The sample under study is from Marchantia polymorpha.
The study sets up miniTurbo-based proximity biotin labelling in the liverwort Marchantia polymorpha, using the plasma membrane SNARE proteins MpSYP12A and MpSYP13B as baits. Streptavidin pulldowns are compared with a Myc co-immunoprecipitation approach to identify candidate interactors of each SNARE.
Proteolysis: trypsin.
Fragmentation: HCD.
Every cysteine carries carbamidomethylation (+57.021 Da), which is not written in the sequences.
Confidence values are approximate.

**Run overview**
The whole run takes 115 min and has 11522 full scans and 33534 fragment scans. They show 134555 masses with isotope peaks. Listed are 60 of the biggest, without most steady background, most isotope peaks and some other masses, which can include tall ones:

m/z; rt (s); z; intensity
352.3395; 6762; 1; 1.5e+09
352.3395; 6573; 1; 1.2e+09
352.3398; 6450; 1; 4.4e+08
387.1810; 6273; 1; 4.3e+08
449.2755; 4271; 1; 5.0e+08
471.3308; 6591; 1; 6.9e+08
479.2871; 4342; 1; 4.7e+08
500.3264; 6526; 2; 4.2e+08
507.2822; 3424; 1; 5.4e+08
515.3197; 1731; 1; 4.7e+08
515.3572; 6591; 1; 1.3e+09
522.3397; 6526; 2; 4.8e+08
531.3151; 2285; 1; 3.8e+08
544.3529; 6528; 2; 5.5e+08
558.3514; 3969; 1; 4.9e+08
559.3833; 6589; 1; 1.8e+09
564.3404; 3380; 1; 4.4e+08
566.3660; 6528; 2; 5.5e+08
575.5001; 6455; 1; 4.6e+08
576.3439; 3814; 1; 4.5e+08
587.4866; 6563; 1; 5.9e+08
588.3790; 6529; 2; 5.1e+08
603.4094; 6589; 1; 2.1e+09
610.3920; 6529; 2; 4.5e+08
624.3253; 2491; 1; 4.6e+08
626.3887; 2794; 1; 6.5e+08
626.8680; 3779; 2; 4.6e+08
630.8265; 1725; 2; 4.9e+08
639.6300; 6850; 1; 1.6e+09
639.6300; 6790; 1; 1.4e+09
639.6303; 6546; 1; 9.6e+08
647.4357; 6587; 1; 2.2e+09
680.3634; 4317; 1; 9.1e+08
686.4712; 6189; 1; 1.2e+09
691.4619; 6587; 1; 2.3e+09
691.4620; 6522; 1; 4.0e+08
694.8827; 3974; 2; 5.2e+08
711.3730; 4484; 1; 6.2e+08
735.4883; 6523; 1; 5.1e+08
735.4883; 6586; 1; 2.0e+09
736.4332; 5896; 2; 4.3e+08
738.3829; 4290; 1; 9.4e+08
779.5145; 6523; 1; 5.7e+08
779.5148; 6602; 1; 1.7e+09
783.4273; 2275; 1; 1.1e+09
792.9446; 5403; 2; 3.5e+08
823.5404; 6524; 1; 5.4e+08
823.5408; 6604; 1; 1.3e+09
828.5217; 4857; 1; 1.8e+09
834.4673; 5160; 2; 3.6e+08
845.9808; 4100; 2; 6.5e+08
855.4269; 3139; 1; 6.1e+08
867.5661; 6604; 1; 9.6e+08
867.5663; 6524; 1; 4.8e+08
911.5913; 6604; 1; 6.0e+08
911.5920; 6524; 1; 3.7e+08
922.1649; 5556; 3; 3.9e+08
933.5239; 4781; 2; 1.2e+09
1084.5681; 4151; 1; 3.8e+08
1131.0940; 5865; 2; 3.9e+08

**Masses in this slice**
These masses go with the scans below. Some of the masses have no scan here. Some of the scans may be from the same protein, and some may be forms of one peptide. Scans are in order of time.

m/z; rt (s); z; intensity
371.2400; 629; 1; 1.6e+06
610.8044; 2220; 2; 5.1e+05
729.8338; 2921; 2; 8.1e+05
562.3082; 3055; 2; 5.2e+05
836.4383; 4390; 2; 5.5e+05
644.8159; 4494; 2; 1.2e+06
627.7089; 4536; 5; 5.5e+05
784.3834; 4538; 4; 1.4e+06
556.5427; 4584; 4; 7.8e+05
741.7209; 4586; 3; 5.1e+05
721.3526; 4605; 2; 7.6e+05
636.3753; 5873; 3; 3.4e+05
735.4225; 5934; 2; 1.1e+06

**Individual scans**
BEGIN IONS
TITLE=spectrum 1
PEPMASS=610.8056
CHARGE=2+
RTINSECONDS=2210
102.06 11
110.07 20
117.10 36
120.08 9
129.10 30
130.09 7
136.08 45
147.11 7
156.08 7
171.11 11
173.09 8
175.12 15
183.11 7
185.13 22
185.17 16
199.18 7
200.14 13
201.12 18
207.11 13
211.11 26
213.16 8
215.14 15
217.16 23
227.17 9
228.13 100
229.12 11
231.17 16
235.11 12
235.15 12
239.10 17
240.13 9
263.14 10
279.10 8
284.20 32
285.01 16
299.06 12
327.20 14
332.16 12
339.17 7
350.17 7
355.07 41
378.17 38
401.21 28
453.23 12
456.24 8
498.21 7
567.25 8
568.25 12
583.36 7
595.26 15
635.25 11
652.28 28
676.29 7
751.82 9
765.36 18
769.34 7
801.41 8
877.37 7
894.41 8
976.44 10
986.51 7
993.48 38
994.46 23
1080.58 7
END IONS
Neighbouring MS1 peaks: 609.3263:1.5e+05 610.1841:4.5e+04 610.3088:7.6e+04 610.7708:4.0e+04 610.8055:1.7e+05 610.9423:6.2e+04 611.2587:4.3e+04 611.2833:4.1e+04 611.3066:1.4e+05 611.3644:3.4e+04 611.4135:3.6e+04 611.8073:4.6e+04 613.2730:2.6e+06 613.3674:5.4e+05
Peak identities: {"b2+": 228.13, "y9+": 993.48, "y6+": 652.28, "b2-NH3+": 211.11, "H immonium": 110.07, "y7+": 765.36, "y5+": 595.26, "b3+": 327.20, "a2+": 200.14, "E immonium": 102.06, "y6-NH3+": 635.25, "y9-NH3+": 976.44, "y8+": 894.41, "b4+": 456.24, "y4+": 498.21, "y8-NH3+": 877.37}
Match: VQVELGPHNNN, 99%
Source protein: Coatomer subunit delta (AXG93_3810s1120, A0A176VDM9)

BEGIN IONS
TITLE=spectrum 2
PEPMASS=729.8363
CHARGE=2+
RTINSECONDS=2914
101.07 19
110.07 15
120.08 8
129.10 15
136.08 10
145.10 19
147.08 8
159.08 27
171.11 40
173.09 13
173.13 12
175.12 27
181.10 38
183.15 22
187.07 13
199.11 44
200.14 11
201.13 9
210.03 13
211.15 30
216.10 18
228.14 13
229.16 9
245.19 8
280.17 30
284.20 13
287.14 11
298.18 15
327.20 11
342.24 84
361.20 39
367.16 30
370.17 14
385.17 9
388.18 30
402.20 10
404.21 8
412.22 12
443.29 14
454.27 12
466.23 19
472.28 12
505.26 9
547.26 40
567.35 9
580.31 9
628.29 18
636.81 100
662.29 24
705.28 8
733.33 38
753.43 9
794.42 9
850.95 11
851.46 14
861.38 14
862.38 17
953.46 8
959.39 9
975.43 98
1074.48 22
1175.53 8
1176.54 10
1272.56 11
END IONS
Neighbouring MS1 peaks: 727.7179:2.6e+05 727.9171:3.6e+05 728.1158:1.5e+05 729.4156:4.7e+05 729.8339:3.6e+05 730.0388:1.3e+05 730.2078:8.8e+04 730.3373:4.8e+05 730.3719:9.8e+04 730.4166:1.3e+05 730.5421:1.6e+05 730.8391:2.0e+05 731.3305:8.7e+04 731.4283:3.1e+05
Peak identities: {"y11++": 636.81, "y8+": 975.43, "int(PT)": 199.11, "y4+": 547.26, "int(PT-CO)": 171.11, "y2+": 361.20, "int(PT-H2O)": 181.10, "y6+": 733.33, "y6++": 367.16, "int(PTV-H2O)": 280.17, "a2+": 159.08, "y1+": 175.12, "y5+": 662.29, "y9+": 1074.48, "Q immonium": 101.07, "b5-H2O+": 466.23, "y11-NH3++": 628.29, "int(PTV)": 298.18, "y7+": 861.38, "b2+": 187.07, "int(TV-CO)": 173.13, "int(PTVN)": 412.22, "y10+ isotope": 1176.54, "int(TV)": 201.13, "b4+": 385.17, "y10+": 1175.53}
Match: DAPTVNQADGEWR, 99%
Source protein: Coatomer subunit delta (AXG93_3810s1120, A0A176VDM9)

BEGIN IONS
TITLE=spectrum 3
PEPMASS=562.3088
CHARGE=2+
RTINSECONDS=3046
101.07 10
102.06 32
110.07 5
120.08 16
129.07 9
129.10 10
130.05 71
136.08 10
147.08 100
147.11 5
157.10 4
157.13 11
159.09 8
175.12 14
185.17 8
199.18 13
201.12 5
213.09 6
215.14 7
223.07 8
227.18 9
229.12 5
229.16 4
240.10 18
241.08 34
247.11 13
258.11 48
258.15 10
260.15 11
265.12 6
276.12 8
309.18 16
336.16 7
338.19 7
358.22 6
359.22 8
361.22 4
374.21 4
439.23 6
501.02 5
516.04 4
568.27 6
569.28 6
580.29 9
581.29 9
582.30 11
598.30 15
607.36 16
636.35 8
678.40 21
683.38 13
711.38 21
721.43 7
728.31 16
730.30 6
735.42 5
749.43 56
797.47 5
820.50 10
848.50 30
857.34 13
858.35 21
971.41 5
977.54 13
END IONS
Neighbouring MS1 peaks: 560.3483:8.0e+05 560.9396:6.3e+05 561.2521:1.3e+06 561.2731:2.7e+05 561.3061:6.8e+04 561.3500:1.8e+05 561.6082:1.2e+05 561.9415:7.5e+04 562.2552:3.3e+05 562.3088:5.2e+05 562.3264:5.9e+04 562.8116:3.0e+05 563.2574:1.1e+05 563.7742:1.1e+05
Peak identities: {"b3-H2O+": 258.11, "y7+": 848.50, "y5+": 607.36, "y1+": 175.12, "Y immonium": 136.08, "Q immonium": 101.07, "b3+": 276.12}
Match: TSSQLLGYVR, 30%
Source protein: SET domain-containing protein (AXG93_3105s1080, A0A176WKQ2), if the peptide is right
Likely also present: RGEGPTLIECETYR, charge 3, m/z 560.94; its peaks: y3+ 439.23, y4+ 568.27, b6+ 598.30, b7+ 711.38, y5+ 728.31, y6+ 857.34

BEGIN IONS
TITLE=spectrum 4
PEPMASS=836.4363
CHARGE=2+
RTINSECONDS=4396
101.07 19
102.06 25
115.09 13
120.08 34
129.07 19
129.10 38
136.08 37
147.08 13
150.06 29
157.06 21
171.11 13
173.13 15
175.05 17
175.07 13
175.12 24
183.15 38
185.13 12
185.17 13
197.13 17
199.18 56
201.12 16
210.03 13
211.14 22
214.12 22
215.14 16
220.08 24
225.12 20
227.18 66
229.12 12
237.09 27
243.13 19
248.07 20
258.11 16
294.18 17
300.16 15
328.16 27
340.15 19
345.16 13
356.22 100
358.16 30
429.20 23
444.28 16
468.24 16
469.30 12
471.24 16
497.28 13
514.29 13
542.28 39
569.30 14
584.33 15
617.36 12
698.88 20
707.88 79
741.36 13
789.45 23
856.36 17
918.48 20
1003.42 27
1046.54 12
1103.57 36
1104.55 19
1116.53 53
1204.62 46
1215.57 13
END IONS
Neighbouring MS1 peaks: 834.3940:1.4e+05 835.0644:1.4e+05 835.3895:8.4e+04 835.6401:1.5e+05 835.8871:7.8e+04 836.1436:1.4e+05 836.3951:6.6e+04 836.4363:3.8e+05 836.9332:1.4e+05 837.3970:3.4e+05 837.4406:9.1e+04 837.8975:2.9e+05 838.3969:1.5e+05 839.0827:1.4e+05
Peak identities: {"int(LLE)": 356.22, "y13++": 707.88, "y11+": 1204.62, "y10+": 1103.57, "E immonium": 102.06, "y1+": 175.12, "y7+": 789.45, "y13-H2O++": 698.88, "y8+": 918.48, "a2+": 101.07, "b2+": 129.07, "b5+": 468.24, "b3+": 258.11, "b6+": 569.30, "int(PLTGQ)": 497.28, "y9+": 1046.54, "y5+": 617.36}
Match: AGEPLTGQEATSLLER, 90%
Source protein: sphingosine kinase (AXG93_2886s1250, A0A176WQ78)

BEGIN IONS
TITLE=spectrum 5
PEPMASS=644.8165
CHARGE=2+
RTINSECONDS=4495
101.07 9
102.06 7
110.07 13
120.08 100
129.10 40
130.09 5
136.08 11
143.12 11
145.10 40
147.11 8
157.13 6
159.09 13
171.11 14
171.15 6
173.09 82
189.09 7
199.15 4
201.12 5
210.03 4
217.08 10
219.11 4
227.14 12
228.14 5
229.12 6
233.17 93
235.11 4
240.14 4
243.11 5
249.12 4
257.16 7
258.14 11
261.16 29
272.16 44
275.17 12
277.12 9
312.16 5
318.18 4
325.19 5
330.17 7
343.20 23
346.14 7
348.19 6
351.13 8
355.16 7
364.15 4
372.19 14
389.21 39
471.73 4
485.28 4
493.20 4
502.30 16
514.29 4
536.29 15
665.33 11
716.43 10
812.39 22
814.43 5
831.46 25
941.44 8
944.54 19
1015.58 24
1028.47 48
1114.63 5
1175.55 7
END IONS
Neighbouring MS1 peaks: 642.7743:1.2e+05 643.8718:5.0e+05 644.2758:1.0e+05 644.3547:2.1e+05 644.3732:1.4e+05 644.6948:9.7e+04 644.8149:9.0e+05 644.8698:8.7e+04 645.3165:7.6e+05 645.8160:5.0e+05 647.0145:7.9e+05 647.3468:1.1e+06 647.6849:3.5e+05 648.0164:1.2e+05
Peak identities: {"F immonium": 120.08, "a2+": 233.17, "y8+": 1028.47, "y1-H2O+": 129.10, "y3+": 389.21, "b2+": 261.16, "y6+": 812.39, "y4+": 536.29, "y3-NH3+": 372.19, "y2+": 275.17, "y2-NH3+": 258.14, "y5+": 665.33, "int(SE)": 217.08, "int(EF)": 277.12, "Q immonium": 101.07, "y7+": 941.44, "y1+": 147.11, "y9+": 1175.55, "E immonium": 102.06, "int(FSE-H2O)": 346.14, "int(SE-CO)": 189.09, "y2-H2O+": 257.16, "b3+": 348.19, "y1-NH3+": 130.09, "int(NQ)": 243.11, "int(FSE)": 364.15, "int(FS)": 235.11, "int(EF-CO)": 249.12}
Match: LFSEFEFNQK, 99%
Source protein: DUF1995 domain-containing protein (AXG93_2278s1230, A0A176WGM7)

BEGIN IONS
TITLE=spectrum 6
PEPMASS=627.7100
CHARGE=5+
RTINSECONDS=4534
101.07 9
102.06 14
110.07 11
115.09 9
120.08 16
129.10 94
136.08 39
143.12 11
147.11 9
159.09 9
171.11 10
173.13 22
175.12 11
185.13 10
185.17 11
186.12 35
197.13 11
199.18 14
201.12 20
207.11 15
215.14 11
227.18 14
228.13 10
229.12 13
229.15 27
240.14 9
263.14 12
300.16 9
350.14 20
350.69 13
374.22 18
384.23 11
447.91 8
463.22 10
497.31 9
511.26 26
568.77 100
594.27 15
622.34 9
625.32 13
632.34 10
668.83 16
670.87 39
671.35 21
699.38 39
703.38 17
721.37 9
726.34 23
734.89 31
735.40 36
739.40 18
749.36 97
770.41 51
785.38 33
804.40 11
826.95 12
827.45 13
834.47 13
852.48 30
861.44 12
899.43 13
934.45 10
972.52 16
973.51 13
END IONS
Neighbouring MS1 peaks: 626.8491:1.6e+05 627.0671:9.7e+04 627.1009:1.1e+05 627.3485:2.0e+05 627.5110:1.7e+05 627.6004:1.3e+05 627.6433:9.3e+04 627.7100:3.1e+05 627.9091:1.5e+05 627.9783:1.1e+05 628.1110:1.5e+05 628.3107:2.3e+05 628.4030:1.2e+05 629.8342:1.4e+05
Peak identities: {"y10++": 568.77, "y6+": 749.36, "Y immonium": 136.08, "b14++": 785.38, "y9++": 511.26, "y13++": 726.34, "b3+": 350.14, "y3+": 374.22, "y12++": 668.83, "a2+": 207.11, "E immonium": 102.06, "b16++": 899.43, "y11++": 625.32, "y1+": 175.12, "H immonium": 110.07, "b4+": 463.22, "Q immonium": 101.07, "int(ADL)": 300.16}
Match: YADLLEKHNDELGALDSIDSGKPYDQAR picked at isotope +1, 90%
Source protein: Aldehyde dehydrogenase domain-containing protein (AXG93_3825s1230, A0A176W9A7)

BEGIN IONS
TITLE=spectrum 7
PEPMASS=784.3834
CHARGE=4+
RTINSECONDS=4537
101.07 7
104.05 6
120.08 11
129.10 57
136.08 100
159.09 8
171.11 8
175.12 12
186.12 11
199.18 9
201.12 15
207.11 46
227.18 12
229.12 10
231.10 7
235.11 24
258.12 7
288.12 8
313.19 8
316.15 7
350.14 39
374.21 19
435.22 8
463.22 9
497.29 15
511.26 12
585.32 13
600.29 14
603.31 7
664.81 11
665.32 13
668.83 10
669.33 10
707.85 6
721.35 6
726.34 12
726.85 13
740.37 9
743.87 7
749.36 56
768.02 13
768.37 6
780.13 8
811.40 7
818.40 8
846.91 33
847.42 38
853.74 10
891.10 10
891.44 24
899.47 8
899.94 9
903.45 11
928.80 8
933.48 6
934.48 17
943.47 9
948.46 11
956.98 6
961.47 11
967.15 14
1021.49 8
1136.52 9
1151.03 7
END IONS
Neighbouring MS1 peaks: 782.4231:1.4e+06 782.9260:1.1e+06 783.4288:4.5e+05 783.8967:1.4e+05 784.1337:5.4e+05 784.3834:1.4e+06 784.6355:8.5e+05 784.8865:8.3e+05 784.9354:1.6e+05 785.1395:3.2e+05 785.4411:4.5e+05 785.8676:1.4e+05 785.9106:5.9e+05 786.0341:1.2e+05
Peak identities: {"Y immonium": 136.08, "y6+": 749.36, "a2+": 207.11, "b3+": 350.14, "y16++ isotope": 847.42, "y16++": 846.91, "b2+": 235.11, "y24+++ isotope": 891.44, "y3+": 374.21, "y8+": 934.48, "int(SI)": 201.12, "y26+++": 967.15, "b10++": 600.29, "y13++ isotope": 726.85, "y9++": 511.26, "y1+": 175.12, "int(LL)": 227.18, "y13++": 726.34, "int(GK)": 186.12, "b11++": 664.81, "y17++": 903.45, "y12++ isotope": 669.33, "y12++": 668.83, "y24+++": 891.10, "int(DL)": 229.12, "y10+": 1136.52, "int(LL-CO)": 199.18, "b4+": 463.22, "y15++": 818.40, "a4+": 435.22, "y9+": 1021.49, "y25+++": 928.80, "int(LG)": 171.11, "Q immonium": 101.07, "y21++": 1151.03, "int(LDS)": 316.15, "b12++": 721.35}
Match: YADLLEKHNDELGALDSIDSGKPYDQAR picked at isotope +1, 99%
Source protein: Aldehyde dehydrogenase domain-containing protein (AXG93_3825s1230, A0A176W9A7)

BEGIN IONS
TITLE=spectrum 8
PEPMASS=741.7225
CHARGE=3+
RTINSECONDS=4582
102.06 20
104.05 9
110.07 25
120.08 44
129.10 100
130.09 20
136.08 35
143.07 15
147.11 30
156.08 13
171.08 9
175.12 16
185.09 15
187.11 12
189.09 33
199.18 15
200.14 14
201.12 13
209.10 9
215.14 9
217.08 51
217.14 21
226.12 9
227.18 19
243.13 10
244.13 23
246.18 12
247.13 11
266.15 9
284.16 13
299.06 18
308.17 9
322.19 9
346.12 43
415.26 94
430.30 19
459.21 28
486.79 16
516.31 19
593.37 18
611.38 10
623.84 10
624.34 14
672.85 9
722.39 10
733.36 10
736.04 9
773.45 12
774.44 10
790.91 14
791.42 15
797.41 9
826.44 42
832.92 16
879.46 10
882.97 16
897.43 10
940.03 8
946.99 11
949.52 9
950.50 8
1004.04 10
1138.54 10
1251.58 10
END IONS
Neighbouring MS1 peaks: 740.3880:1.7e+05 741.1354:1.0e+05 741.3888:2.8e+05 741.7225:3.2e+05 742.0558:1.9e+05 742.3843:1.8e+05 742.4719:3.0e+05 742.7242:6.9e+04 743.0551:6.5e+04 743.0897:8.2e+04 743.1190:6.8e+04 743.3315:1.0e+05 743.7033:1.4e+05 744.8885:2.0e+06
Peak identities: {"y1-H2O+": 129.10, "b2+": 217.08, "b3+": 346.12, "y16++": 826.44, "a2+": 189.09, "y1+": 147.11, "b4+": 459.21, "H immonium": 110.07, "E immonium": 102.06, "y1-NH3+": 130.09, "y4+": 430.30, "y17++": 882.97, "y9++": 486.79, "y15++ isotope": 791.42, "y15++": 790.91, "y2+": 246.18, "y7+": 773.45, "y19++": 1004.04, "b17++": 897.43, "y14++": 722.39, "b8+": 879.46, "b12+": 1251.58, "int(AHV)": 308.17, "int(IAH)": 322.19, "parent-NH3+++": 736.04, "y13++": 672.85, "b9+": 950.50}
Match: SEELIAHVAEGDAKDIDLAVK, 99%
Source protein: Aldehyde dehydrogenase domain-containing protein (AXG93_3825s1230, A0A176W9A7)

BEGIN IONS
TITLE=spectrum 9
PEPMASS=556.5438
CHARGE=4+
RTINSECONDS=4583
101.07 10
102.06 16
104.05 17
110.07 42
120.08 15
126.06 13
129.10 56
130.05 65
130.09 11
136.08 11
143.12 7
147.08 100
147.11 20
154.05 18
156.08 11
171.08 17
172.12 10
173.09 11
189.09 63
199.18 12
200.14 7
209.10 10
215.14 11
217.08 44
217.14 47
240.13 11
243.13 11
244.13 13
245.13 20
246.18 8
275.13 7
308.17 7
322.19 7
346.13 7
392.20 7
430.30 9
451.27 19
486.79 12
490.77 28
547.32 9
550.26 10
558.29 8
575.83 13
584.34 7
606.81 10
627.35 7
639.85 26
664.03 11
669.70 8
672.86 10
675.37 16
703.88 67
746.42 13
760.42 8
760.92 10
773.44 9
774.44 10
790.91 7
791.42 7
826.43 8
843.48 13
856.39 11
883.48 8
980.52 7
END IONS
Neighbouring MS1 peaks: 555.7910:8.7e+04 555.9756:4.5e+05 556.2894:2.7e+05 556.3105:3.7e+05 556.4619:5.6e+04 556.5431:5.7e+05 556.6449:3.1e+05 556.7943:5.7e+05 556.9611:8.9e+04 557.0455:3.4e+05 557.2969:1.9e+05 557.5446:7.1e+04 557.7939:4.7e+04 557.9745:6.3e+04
The same neutral mass as scan 8, in a different charge state and at about the same time. The peaks in common include scan 8's y1+, y2+, y4+, y7+, y9++, y13++, y15++ and y16++.
Peak identities: {"a2+": 189.09, "y1-H2O+": 129.10, "b2+": 217.08, "H immonium": 110.07, "y1+": 147.11, "y8++": 451.27, "E immonium": 102.06, "y9++": 486.79, "y1-NH3+": 130.09, "y13++": 672.86, "y7+": 773.44, "y4+": 430.30, "y16++": 826.43, "y2+": 246.18, "y19+++": 669.70, "y15++ isotope": 791.42, "int(AHV)": 308.17, "int(IAH)": 322.19, "b3+": 346.13, "y15++": 790.91}
Match: SEELIAHVAEGDAKDIDLAVK, 99%
Source protein: Aldehyde dehydrogenase domain-containing protein (AXG93_3825s1230, A0A176W9A7)

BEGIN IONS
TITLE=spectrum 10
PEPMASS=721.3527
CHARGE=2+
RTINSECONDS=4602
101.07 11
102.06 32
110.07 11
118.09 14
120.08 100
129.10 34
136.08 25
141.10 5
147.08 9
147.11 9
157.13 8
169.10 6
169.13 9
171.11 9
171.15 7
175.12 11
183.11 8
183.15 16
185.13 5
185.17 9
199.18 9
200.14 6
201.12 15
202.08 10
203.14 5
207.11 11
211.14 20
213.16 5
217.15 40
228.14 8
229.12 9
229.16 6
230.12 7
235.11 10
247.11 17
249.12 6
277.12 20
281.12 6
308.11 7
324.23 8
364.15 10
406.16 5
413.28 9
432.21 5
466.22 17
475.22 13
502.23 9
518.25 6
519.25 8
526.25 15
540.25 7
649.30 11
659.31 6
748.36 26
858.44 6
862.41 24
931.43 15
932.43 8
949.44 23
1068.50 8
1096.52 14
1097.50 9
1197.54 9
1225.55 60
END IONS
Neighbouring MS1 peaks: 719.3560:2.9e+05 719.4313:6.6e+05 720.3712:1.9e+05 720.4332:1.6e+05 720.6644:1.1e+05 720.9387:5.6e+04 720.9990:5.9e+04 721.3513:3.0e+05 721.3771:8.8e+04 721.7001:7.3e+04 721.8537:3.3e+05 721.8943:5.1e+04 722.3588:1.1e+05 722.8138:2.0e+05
Peak identities: {"F immonium": 120.08, "b10+": 1225.55, "y2+": 217.15, "E immonium": 102.06, "b6+": 748.36, "b7+": 862.41, "b8+": 949.44, "int(EF)": 277.12, "b8-H2O++": 466.22, "int(EV-CO)": 201.12, "b8-H2O+": 931.43, "b9+": 1096.52, "y1+": 118.09, "b8++": 475.22, "b5+": 649.30, "int(SF-CO)": 207.11, "int(SF)": 235.11, "int(SFE)": 364.15, "int(NS)": 202.08, "b4+": 502.23, "int(EV)": 229.12, "int(EF-CO)": 249.12, "int(EEF)": 406.16}
Match: SREEFVNSFEVV, 99%
Source protein: DUF1995 domain-containing protein (AXG93_2278s1230, A0A176WGM7)

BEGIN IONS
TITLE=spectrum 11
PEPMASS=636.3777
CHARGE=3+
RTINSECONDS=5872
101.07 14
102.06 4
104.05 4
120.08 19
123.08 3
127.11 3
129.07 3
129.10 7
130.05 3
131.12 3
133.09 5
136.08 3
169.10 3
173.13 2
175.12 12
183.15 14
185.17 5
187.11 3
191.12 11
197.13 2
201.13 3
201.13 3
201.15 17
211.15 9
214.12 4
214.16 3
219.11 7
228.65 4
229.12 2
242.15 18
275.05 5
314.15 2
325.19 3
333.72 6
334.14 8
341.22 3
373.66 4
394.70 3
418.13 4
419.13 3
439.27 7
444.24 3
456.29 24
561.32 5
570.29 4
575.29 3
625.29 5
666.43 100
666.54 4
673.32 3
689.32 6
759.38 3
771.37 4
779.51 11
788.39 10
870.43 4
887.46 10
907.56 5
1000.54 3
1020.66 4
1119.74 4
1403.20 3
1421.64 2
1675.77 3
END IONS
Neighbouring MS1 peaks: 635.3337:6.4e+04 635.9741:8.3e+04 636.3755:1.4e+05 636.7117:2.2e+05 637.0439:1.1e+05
Peak identities: {"y6+": 666.43, "y4+": 456.29, "F immonium": 120.08, "int(LQ)": 242.15, "int(IP-CO)": 183.15, "Q immonium": 101.07, "y1+": 175.12, "y7+": 779.51, "a2+": 191.12, "b7+": 788.39, "b8+": 887.46, "int(IP)": 211.15, "b3+": 334.14, "y4-NH3+": 439.27, "b2+": 219.11, "y6++": 333.72, "b6+": 689.32, "y8+": 907.56, "b7-NH3+": 771.37, "y10+": 1119.74, "int(NV)": 214.12, "y4++": 228.65, "b8-NH3+": 870.43, "y9+": 1020.66, "int(VIQ)": 341.22, "b9+": 1000.54, "b5+": 575.29, "int(LQ-CO)": 214.16, "int(PA)": 169.10, "int(DL)": 229.12}
Match: AFDLQNVVIQIPLPALR, 99%
Source protein: Coatomer subunit delta (AXG93_3810s1120, A0A176VDM9)

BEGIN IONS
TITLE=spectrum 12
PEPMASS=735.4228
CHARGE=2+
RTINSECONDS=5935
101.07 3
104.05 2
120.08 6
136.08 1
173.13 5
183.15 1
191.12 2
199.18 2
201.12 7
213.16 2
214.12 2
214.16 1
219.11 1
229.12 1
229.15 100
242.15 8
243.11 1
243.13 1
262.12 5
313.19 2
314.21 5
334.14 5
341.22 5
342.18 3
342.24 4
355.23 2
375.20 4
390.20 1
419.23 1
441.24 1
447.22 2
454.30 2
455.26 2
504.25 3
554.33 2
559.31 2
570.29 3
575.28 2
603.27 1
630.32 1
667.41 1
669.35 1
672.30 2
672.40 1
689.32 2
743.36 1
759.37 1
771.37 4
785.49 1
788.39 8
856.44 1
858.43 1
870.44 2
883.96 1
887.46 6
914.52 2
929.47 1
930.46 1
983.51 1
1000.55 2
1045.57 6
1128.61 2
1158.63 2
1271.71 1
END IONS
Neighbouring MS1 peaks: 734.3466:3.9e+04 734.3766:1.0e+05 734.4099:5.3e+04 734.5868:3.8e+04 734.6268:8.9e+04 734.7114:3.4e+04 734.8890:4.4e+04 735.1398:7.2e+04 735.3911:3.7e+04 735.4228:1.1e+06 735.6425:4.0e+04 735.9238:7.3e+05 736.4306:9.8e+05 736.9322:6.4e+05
Compared with scan 11, the neutral mass is about 437.28 Da lighter. Shared peaks include scan 11's b2+, b3+, b5+, b6+, b7+, b8+ and b9+. Shifted by that mass: scan 11's y6+ to 229.15 (y2+ here).
Peak identities: {"y2+": 229.15, "int(LQ)": 242.15, "b7+": 788.39, "int(DL-CO)": 201.12, "b8+": 887.46, "F immonium": 120.08, "int(VIQ)": 341.22, "b3+": 334.14, "y3+": 342.24, "b7-NH3+": 771.37, "Q immonium": 101.07, "int(FDLQ)": 504.25, "int(QNV)": 342.18, "b4+": 447.22, "b8-NH3+": 870.44, "int(NVV)": 313.19, "b10+": 1128.61, "int(IQI)": 355.23, "b9+": 1000.55, "b5+": 575.28, "a2+": 191.12, "int(LQNV)": 455.26, "b6+": 689.32, "int(VI)": 213.16, "int(VIQI)": 454.30, "b6-NH3+": 672.30, "int(NV)": 214.12, "b2+": 219.11, "int(DL)": 229.12, "int(QN)": 243.11, "int(QNVV)": 441.24, "int(LQ-CO)": 214.16}
Match: AFDLQNVVIQIPL, 99%
Source protein: Coatomer subunit delta (AXG93_3810s1120, A0A176VDM9)

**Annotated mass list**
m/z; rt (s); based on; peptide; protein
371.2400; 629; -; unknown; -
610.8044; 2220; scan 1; VQVELGPHNNN; Coatomer subunit delta (A0A176VDM9)
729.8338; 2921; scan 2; DAPTVNQADGEWR; Coatomer subunit delta (A0A176VDM9)
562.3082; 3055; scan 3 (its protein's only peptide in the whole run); TSSQLLGYVR (only a guess); SET domain-containing protein (A0A176WKQ2), if the peptide is right (rests on one peptide)
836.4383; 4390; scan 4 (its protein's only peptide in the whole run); AGEPLTGQEATSLLER; sphingosine kinase (A0A176WQ78) (rests on one peptide)
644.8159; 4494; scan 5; LFSEFEFNQK; DUF1995 domain-containing protein (A0A176WGM7)
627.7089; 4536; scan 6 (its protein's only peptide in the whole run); YADLLEKHNDELGALDSIDSGKPYDQAR picked at isotope +1; Aldehyde dehydrogenase domain-containing protein (A0A176W9A7) (rests on one peptide)
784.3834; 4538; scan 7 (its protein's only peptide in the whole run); YADLLEKHNDELGALDSIDSGKPYDQAR picked at isotope +1; Aldehyde dehydrogenase domain-containing protein (A0A176W9A7) (rests on one peptide)
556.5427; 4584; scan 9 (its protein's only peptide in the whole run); SEELIAHVAEGDAKDIDLAVK; Aldehyde dehydrogenase domain-containing protein (A0A176W9A7) (rests on one peptide)
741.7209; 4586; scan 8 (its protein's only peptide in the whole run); SEELIAHVAEGDAKDIDLAVK; Aldehyde dehydrogenase domain-containing protein (A0A176W9A7) (rests on one peptide)
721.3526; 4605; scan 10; SREEFVNSFEVV; DUF1995 domain-containing protein (A0A176WGM7)
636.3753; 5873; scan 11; AFDLQNVVIQIPLPALR; Coatomer subunit delta (A0A176VDM9)
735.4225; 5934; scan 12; AFDLQNVVIQIPL; Coatomer subunit delta (A0A176VDM9)

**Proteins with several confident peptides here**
- Scans 1, 2, 11 and 12: 4 peptides of Coatomer subunit delta (AXG93_3810s1120, A0A176VDM9). These scans cover residues 455-465 and 542-571 of its 665 residues.
- Scans 5 and 10: 2 peptides of DUF1995 domain-containing protein (AXG93_2278s1230, A0A176WGM7). These scans cover residues 301-312 and 381-390 of its 394 residues.
- Scans 6, 7, 8 and 9: 2 peptides of Aldehyde dehydrogenase domain-containing protein (AXG93_3825s1230, A0A176W9A7). These scans cover residues 98-118 and 144-171 of its 554 residues.